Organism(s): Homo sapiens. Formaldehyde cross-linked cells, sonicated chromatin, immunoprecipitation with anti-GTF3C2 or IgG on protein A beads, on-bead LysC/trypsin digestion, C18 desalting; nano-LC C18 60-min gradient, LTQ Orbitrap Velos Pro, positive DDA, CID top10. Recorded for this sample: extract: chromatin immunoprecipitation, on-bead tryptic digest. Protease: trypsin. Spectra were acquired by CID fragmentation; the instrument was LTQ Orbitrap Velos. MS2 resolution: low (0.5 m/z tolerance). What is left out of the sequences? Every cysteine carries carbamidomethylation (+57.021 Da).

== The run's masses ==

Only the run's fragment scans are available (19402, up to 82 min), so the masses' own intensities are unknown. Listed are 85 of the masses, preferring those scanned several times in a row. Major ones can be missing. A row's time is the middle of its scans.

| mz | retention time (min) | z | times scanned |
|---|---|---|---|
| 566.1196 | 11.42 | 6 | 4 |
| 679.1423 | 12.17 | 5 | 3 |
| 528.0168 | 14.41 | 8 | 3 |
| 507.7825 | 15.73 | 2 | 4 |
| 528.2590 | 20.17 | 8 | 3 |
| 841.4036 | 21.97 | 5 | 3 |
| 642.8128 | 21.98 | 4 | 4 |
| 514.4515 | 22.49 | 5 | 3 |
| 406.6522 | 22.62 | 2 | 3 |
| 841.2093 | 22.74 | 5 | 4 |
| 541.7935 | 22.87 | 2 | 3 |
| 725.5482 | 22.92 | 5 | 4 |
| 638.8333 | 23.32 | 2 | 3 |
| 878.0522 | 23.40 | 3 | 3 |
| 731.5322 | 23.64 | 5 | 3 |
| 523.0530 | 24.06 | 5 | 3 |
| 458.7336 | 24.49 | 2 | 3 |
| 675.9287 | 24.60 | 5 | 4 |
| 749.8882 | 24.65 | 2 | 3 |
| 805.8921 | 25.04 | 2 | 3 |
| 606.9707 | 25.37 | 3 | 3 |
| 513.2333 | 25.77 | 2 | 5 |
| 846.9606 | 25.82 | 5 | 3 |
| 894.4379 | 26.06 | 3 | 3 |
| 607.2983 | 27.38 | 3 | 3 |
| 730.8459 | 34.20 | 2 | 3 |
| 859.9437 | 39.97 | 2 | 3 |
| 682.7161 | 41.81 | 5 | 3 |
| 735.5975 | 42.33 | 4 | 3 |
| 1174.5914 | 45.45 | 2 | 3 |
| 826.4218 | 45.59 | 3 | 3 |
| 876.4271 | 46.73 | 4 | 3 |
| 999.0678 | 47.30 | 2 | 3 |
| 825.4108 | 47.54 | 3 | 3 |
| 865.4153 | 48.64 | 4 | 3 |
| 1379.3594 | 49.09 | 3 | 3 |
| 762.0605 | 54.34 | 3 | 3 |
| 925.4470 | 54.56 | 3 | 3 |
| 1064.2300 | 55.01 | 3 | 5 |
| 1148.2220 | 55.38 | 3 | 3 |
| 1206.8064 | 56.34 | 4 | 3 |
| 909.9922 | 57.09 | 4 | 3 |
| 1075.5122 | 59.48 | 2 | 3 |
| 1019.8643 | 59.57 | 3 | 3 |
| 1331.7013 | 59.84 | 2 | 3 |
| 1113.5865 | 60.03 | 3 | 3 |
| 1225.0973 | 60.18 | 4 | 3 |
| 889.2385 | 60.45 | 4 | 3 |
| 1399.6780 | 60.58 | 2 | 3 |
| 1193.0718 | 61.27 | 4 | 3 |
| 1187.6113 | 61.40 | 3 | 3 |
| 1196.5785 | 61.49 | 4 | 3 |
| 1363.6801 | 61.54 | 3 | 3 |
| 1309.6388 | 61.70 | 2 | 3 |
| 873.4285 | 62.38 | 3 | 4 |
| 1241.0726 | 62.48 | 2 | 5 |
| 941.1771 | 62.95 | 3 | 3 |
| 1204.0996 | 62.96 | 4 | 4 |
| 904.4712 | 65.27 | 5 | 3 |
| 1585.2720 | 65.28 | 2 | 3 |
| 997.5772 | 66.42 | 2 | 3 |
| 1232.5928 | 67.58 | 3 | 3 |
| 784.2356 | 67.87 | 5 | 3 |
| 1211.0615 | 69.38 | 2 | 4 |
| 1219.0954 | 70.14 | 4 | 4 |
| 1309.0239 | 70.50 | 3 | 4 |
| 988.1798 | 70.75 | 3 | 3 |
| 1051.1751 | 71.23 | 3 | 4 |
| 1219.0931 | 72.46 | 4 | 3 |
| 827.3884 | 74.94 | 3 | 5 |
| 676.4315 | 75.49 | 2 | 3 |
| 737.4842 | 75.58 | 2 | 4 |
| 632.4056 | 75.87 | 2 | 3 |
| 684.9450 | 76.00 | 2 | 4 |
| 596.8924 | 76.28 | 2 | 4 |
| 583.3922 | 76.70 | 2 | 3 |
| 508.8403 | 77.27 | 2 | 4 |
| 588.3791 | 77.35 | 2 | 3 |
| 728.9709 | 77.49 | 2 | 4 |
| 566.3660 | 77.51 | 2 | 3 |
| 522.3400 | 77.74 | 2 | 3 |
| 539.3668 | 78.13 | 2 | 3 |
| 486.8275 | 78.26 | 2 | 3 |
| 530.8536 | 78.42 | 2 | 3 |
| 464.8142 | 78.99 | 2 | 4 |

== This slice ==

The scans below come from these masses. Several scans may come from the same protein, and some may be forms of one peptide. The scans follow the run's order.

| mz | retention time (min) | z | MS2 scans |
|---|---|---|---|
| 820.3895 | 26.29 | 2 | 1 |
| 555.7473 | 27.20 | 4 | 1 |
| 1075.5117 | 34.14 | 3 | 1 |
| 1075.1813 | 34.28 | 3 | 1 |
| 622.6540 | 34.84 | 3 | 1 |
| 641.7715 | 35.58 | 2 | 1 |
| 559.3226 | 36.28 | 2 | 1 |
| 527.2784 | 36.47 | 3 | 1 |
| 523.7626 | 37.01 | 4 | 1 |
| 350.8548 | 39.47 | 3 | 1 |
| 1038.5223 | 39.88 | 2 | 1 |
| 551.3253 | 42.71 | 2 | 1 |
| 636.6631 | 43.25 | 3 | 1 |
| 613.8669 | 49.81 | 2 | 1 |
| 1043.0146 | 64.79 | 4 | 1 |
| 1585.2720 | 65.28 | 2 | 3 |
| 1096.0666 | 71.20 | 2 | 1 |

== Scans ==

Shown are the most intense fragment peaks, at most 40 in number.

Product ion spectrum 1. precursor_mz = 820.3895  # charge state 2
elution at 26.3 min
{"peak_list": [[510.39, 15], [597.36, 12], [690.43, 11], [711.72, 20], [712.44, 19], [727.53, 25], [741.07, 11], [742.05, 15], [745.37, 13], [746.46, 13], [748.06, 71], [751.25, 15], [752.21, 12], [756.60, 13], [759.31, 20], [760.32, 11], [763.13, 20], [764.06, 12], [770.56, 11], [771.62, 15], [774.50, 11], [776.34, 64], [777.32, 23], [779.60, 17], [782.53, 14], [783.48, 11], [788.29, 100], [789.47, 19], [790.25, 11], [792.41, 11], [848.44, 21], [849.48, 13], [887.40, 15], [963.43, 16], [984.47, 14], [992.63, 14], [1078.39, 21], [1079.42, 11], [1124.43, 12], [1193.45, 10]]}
Best hit: M[Oxidation]IMDQEKQEGVSTK (probable)
What each peak is: 690.43: y12++

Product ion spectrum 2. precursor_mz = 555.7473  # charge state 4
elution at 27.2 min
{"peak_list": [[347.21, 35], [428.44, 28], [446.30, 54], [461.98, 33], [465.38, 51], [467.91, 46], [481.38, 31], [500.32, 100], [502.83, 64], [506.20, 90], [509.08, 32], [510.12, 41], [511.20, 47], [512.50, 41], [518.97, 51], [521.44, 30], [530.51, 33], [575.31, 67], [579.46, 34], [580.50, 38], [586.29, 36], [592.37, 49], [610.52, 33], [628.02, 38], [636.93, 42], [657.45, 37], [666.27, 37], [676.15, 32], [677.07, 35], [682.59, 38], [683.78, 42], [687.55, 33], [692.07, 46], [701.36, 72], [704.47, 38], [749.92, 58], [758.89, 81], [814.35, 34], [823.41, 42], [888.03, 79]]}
Best hit: EFKRNDHDDDEDEEVISK (confident)
What each peak is: 347.21: y3+, 428.44: y4-H2O+, 446.30: y4+, 521.44: b8++, 575.31: y5+, 579.46: b9++, 636.93: b10++, 701.36: b11++, 704.47: y6+, 758.89: b12++, 823.41: b13++, 888.03: b14++

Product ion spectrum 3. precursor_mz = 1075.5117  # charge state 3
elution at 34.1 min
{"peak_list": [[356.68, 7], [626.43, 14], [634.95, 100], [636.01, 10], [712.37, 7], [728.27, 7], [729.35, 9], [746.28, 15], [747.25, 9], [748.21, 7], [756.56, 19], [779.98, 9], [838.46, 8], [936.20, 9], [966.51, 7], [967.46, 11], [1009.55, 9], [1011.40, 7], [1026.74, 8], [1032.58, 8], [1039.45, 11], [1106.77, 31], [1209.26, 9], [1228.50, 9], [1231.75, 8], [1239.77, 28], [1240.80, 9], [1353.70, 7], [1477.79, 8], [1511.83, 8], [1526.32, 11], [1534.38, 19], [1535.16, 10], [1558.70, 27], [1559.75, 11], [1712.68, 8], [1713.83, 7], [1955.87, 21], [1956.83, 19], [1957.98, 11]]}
Best hit: RPQYSNPPVQGEVMEGADNQGAGEQGRPVR isolated at M+1 (likely) or RPQYSN[Deamidated]PPVQGEVMEGADNQGAGEQGRPVR (unlikely)
What each peak is (best match): 356.68: y6++, 634.95: y12++, 712.37: y6+, 728.27: b6-H2O+, 729.35: b6-NH3+ or y21+++, 746.28: b6+, 747.25: b6+ isotope, 756.56: y15++, 936.20: y18++, 1009.55: y10-NH3+, 1026.74: b19-H2O++ or y10+, 1039.45: b9+, 1239.77: y24++, 1353.70: b12+, 1511.83: y15+, 1534.38: y29++, 1712.68: b15+, 1713.83: b15+ isotope, 1955.87: b18+, 1956.83: b18+ isotope

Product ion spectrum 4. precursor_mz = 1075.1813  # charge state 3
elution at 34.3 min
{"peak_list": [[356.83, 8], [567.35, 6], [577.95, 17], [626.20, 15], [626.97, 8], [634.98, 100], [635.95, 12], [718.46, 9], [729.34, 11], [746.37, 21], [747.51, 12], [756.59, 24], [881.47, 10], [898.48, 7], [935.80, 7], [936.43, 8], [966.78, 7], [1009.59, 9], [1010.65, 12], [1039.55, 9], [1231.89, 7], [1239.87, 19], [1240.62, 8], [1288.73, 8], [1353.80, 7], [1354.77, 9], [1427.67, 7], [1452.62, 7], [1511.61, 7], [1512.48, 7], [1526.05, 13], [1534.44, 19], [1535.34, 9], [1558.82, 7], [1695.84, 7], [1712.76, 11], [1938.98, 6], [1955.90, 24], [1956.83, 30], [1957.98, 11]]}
Best hit: RPQYSNPPVQGEVMEGADNQGAGEQGRPVR (probable)
What each peak is: 356.83: y6++, 567.35: y5-NH3+, 577.95: y11++, 634.98: y12++, 729.34: b6-NH3+ or y21+++, 746.37: b6+, 747.51: b6+ isotope, 756.59: y15++, 881.47: y8-NH3+, 898.48: y8+, 936.43: y18++, 1009.59: y10-NH3+, 1039.55: b9+, 1239.87: y24++, 1353.80: b12+, 1452.62: b13+, 1511.61: y15+, 1512.48: y15+ isotope, 1534.44: y29++, 1695.84: b15-NH3+, 1712.76: b15+, 1938.98: b18-NH3+, 1955.90: b18+, 1956.83: b18+ isotope

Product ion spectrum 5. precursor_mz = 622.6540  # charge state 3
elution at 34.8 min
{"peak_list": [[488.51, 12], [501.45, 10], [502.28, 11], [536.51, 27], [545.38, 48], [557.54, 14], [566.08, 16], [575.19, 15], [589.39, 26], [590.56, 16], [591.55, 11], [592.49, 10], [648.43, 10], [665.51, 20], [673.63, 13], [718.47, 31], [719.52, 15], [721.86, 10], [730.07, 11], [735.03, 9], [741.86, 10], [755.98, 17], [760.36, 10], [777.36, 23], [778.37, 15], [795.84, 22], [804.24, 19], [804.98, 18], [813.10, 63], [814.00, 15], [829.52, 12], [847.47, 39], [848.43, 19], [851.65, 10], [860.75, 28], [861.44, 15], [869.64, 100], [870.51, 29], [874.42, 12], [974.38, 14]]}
Best hit: KLNYEENKEESLLEK (confident)
What each peak is: 488.51: y8++, 502.28: y4+, 545.38: y9++, 589.39: y5+, 648.43: b5+, 718.47: y6+, 719.52: y6+ isotope, 755.98: y12++, 760.36: b6-NH3+, 777.36: b6+, 795.84: b13++, 813.10: y13++, 847.47: y7+, 848.43: y7+ isotope, 869.64: y14++

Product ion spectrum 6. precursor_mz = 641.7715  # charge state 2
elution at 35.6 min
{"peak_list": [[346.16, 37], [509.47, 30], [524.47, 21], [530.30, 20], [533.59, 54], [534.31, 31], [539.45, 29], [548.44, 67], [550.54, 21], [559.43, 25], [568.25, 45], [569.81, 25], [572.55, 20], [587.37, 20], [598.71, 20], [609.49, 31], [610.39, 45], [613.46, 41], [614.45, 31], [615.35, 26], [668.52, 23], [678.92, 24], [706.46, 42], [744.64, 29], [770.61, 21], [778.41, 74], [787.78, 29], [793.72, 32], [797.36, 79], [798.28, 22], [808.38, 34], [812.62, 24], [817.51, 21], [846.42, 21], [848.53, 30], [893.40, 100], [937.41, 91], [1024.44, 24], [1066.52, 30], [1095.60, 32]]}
Best hit: GSNMDFREPTE (confident)
What each peak is: 346.16: y3+, 568.25: b10++, 569.81: y9++, 613.46: y10++, 778.41: y6+, 808.38: b7+, 893.40: y7+, 937.41: b8+, 1024.44: y8+

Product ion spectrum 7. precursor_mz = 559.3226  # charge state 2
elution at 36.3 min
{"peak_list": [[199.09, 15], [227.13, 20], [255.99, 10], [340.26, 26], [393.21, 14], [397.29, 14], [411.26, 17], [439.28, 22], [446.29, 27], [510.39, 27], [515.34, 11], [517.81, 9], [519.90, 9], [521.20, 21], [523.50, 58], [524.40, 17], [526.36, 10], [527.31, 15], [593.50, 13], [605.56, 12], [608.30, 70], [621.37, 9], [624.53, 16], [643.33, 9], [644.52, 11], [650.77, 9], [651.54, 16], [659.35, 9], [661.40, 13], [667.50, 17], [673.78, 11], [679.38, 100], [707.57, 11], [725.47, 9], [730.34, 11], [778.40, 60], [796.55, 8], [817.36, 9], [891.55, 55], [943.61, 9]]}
Best hit: LIIVASQAM[Oxidation]R (confident)
What each peak is: 227.13: b2+, 340.26: b3+, 393.21: y3+, 411.26: a4+, 439.28: b4+, 446.29: y8++, 510.39: b5+, 521.20: y4+, 608.30: y5+, 679.38: y6+, 725.47: b7+, 778.40: y7+, 796.55: b8+, 891.55: y8+, 943.61: b9+

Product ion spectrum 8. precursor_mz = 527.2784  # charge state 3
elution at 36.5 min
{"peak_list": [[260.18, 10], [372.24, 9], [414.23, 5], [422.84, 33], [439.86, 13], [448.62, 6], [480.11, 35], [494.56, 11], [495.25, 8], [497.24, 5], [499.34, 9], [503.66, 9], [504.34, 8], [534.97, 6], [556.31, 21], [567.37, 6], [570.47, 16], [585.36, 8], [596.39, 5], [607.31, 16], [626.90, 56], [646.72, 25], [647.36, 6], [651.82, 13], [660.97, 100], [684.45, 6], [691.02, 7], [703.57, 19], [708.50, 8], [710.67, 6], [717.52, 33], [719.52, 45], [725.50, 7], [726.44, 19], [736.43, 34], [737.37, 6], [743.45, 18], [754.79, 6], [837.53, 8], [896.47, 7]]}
Best hit: AAGKLDQPDRFSFK (confident)
What each peak is: 439.86: b9-H2O++ or y7-H2O++, 480.11: y12+++, 503.66: y13+++ or y8-H2O++, 556.31: b6+, 570.47: y9++, 626.90: y10++, 691.02: y11++, 708.50: b13-H2O++, 717.52: b13++, 719.52: y12++, 754.79: y13++

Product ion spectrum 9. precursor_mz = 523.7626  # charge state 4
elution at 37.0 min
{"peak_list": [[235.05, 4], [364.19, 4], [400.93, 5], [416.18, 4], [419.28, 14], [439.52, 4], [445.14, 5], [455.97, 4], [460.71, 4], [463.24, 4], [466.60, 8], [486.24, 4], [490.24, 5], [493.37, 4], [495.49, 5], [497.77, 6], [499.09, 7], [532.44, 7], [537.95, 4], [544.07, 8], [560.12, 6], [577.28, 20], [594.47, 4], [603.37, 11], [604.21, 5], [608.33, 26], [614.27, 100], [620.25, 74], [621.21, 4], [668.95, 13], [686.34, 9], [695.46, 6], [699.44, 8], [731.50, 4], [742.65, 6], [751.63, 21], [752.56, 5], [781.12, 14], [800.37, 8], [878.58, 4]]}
Best hit: SM[Oxidation]EVKPAQASHTNYLLMR (confident)
What each peak is: 235.05: b2+, 364.19: b3+, 419.28: y3+, 463.24: b4+, 466.60: b13+++, 532.44: y4+, 544.07: y14+++, 577.28: y15+++, 603.37: y10++, 614.27: y16-H2O+++, 620.25: y16+++, 695.46: y5+, 699.44: b13++, 751.63: y13++, 781.12: b14++

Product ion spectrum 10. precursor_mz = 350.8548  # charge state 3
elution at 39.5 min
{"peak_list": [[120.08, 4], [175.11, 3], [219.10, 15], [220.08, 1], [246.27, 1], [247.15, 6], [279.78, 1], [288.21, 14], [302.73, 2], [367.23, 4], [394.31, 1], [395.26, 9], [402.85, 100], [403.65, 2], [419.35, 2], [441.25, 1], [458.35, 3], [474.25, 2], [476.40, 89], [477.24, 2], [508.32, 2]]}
Best hit: FVDGVSTVAR (likely)
What each peak is: 175.11: y1+, 219.10: a2+, 247.15: b2+, 402.85: y8++

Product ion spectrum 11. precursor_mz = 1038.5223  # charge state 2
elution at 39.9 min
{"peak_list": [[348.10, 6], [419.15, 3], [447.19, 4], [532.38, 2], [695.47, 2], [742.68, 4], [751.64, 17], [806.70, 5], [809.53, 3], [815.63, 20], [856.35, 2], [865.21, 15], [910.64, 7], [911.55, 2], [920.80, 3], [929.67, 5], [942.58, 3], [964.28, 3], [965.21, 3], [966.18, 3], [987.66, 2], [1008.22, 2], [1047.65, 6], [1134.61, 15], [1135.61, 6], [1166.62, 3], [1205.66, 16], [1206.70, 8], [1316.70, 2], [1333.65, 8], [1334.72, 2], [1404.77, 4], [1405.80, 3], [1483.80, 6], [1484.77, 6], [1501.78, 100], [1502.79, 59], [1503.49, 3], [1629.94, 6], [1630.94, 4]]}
Against scan 9, the neutral mass is about 15.99 Da lighter. Recurring here: scan 9's y4+, y5+ and y13++. Shifted by that mass: that scan's b3+ to 348.10, b4+ to 447.19.
Best hit: SMEVKPAQASHTNYLLMR (confident)
What each peak is: 348.10: b3+, 447.19: b4+, 532.38: y4+, 695.47: y5+, 751.64: y13++, 809.53: y6+, 815.63: y14++, 865.21: y15++, 910.64: y7+, 911.55: y7+ isotope, 929.67: y16++, 942.58: b9+, 1047.65: y8+, 1134.61: y9+, 1135.61: y9+ isotope, 1166.62: b11+, 1205.66: y10+, 1206.70: y10+ isotope, 1316.70: y11-NH3+, 1333.65: y11+, 1334.72: y11+ isotope, 1404.77: y12+, 1405.80: y12+ isotope, 1483.80: y13-H2O+, 1484.77: y13-NH3+, 1501.78: y13+, 1502.79: y13+ isotope, 1629.94: y14+, 1630.94: y14+ isotope

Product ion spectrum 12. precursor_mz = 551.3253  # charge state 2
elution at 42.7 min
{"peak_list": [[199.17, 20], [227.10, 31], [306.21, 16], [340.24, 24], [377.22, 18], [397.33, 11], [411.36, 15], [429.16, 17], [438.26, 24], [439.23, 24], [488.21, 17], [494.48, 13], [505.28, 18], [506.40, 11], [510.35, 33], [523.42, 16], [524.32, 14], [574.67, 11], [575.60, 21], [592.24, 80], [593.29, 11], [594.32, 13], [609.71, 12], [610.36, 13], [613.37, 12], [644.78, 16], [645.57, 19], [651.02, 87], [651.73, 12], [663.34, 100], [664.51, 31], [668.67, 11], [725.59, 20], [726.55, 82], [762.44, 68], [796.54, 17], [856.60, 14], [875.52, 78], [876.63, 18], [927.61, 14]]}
Against scan 7, the neutral mass is about 15.99 Da lighter. Shared peaks include scan 7's b2+, b3+, b4+, b5+, b7+ and b8+. Shifted by that mass: that scan's b9+ to 927.61, y3+ to 377.22, y4+ to 505.28, y5+ to 592.24, y6+ to 663.34.
Best hit: LIIVASQAMR (confident)
What each peak is: 199.17: a2+, 227.10: b2+, 306.21: y2+, 340.24: b3+, 377.22: y3+, 411.36: a4+, 438.26: y8++, 439.23: b4+, 488.21: y4-NH3+, 505.28: y4+, 510.35: b5+, 592.24: y5+, 593.29: y5+ isotope, 663.34: y6+, 664.51: y6+ isotope, 725.59: b7+, 762.44: y7+, 796.54: b8+, 875.52: y8+, 876.63: y8+ isotope, 927.61: b9+

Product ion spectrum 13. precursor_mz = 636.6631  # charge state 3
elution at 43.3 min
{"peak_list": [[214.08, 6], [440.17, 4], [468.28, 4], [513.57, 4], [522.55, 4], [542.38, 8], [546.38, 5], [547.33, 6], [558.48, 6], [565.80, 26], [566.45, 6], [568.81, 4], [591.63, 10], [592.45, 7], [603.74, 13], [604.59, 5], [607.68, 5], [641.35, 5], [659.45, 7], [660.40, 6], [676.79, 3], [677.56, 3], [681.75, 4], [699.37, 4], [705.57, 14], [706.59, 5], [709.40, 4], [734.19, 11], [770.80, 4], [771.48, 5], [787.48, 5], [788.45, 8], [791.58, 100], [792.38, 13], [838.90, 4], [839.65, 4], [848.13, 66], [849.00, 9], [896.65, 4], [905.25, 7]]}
Best hit: VNIN[Deamidated]GGAVSLGHPIGMSGAR (possible)
What each peak is: 214.08: b2+, 565.80: y18+++, 591.63: y12++, 603.74: y19+++, 641.35: y13++, 676.79: y14++, 705.57: y15++, 709.40: b8-NH3+, 734.19: y16++, 771.48: y8-NH3+, 788.45: y8+, 791.58: y17++, 848.13: y18++, 905.25: y19++

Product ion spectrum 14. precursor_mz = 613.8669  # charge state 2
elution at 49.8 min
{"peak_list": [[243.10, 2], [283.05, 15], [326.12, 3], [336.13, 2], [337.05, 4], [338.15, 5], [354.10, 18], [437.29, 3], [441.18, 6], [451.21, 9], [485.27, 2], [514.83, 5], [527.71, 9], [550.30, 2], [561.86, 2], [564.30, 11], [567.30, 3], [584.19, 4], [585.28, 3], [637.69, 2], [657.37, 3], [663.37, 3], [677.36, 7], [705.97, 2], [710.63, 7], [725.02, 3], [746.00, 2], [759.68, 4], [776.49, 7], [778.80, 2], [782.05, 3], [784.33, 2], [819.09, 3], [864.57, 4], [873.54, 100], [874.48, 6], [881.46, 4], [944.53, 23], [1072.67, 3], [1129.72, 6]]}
Best hit: PNPLQILYIR (likely)
What each peak is: 451.21: y3+, 550.30: b5+, 564.30: y4+, 663.37: b6+, 677.36: y5+, 776.49: b7+, 1129.72: y9+

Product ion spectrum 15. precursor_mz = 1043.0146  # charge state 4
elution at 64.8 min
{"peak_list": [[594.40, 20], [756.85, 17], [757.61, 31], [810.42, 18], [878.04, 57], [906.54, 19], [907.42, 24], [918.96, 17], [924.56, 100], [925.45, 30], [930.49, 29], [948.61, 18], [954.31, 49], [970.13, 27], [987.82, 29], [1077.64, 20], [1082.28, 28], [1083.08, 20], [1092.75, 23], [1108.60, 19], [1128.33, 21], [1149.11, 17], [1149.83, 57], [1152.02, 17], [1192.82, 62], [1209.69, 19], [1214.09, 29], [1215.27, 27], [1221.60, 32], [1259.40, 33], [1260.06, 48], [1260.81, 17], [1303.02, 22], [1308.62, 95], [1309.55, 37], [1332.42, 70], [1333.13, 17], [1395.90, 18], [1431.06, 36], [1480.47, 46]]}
Best hit: AALPSHVVTM[Oxidation]LDNFPTN[Deamidated]LHPMSQLSAAVTALNSESNFAR (unlikely) or AALPSHVVTM[Oxidation]LDN[Deamidated]FPTNLHPMSQLSAAVTALNSESNFAR (unlikely) or AALPSHVVTM[Oxidation]LDNFPTNLHPMSQ[Deamidated]LSAAVTALNSESNFAR (unlikely) or AALPSHVVTMLDN[Deamidated]FPTNLHPM[Oxidation]SQLSAAVTALNSESNFAR (unlikely)
Too few site-determining ions to place the modification firmly.
What each peak is (best match): 594.40: y5+, 756.85: b14++, 810.42: y7+, 907.42: y8-NH3+ or b25+++, 924.56: y8+, 925.45: y8+ isotope, 970.13: b18++, 987.82: b28+++, 1108.60: y10+, 1149.83: b33+++, 1192.82: b34+++, 1209.69: y11+, 1260.06: b23++, 1308.62: y12+, 1309.55: y12+ isotope, 1332.42: b38+++, 1395.90: b26++, 1431.06: b27++, 1480.47: b28++

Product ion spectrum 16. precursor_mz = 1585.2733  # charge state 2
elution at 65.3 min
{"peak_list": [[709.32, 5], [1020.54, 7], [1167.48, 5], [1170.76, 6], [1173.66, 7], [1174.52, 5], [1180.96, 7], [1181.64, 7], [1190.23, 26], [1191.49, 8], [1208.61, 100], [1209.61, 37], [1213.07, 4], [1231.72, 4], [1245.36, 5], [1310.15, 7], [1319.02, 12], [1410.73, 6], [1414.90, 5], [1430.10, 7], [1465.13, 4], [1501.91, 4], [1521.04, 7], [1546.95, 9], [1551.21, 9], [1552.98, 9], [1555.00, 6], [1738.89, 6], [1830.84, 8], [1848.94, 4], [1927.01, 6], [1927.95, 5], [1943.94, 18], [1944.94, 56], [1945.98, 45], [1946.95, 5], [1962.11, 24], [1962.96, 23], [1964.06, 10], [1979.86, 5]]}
Best hit: QLYEEEIRELQSQISDTSVVLSMDNSR (probable)
What each peak is: 709.32: y6+, 1020.54: y9+, 1173.66: b9-NH3+, 1174.52: b9-NH3+ isotope, 1191.49: y11-NH3+, 1208.61: y11+, 1209.61: y11+ isotope, 1245.36: y22-H2O++, 1319.02: y23++, 1410.73: y13+, 1414.90: b11-NH3+, 1501.91: b12-NH3+, 1738.89: y16+, 1848.94: y17-H2O+, 1943.94: b16-H2O+, 1944.94: b16-NH3+, 1945.98: b16-NH3+ isotope, 1962.11: b16+

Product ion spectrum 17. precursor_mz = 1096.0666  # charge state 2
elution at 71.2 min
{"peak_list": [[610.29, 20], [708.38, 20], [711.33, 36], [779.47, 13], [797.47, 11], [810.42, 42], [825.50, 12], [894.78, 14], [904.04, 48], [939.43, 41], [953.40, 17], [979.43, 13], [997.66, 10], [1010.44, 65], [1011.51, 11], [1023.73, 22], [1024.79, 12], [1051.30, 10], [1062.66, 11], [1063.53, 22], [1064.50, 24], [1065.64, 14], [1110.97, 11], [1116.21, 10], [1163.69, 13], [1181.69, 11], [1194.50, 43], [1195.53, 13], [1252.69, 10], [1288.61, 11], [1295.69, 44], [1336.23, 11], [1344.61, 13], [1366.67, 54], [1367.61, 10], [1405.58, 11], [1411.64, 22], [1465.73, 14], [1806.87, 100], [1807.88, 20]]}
Best hit: VSVVPDEVATIAAEVTSFSNR (confident)
What each peak is: 610.29: y5+, 708.38: b7-H2O+, 711.33: y6+, 797.47: a8+, 810.42: y7+, 825.50: b8+, 904.04: y17++, 939.43: y8+, 953.40: y18++, 979.43: b10-H2O+, 1010.44: y9+, 1011.51: y9+ isotope, 1063.53: y10-H2O+, 1064.50: y10-NH3+, 1065.64: y10-NH3+ isotope, 1163.69: b12-H2O+, 1181.69: b12+, 1194.50: y11+, 1195.53: y11+ isotope, 1252.69: b13+, 1295.69: y12+, 1366.67: y13+, 1367.61: y13+ isotope, 1465.73: y14+, 1806.87: y17+, 1807.88: y17+ isotope

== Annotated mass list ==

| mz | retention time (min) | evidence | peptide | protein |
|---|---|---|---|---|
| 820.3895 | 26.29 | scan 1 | M[Oxidation]IMDQEKQEGVSTK | GTF3C1 |
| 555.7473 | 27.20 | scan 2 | EFKRNDHDDDEDEEVISK | GTF3C1 |
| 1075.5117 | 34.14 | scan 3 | RPQYSNPPVQGEVMEGADNQGAGEQGRPVR isolated at M+1 (uncertain) | YBX1, if the peptide is right |
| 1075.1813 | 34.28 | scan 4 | RPQYSNPPVQGEVMEGADNQGAGEQGRPVR | YBX1 |
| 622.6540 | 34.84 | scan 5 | KLNYEENKEESLLEK | SMC2 |
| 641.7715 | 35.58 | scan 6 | GSNMDFREPTE | EIF4H |
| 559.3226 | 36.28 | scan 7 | LIIVASQAM[Oxidation]R | GTF3C1 |
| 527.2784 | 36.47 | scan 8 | AAGKLDQPDRFSFK | GTF3C1 |
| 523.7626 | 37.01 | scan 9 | SM[Oxidation]EVKPAQASHTNYLLMR | GTF3C1 |
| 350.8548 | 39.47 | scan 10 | FVDGVSTVAR (uncertain) | SMC2, if the peptide is right |
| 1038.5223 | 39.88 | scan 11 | SMEVKPAQASHTNYLLMR | GTF3C1 |
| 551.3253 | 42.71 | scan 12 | LIIVASQAMR | GTF3C1 |
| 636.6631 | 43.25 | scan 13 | VNIN[Deamidated]GGAVSLGHPIGMSGAR (only a guess) | ACAT1, if the peptide is right |
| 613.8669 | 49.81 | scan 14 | PNPLQILYIR (uncertain) | FLAD1, if the peptide is right |
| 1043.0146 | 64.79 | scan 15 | AALPSHVVTM[Oxidation]LDNFPTN[Deamidated]LHPMSQLSAAVTALNSESNFAR (only a guess) | CS, if the peptide is right |
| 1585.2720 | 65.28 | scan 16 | QLYEEEIRELQSQISDTSVVLSMDNSR | KRT8 (or a close relative) |
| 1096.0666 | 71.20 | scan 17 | VSVVPDEVATIAAEVTSFSNR | FLAD1 |

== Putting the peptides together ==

- Scans 1, 2, 7, 8, 9, 11 and 12: 5 peptides of General transcription factor 3C polypeptide 1 (GTF3C1, Q12789). These scans cover residues 149-158, 338-355, 640-653, 1532-1545 and 1632-1649 of its 2109 residues.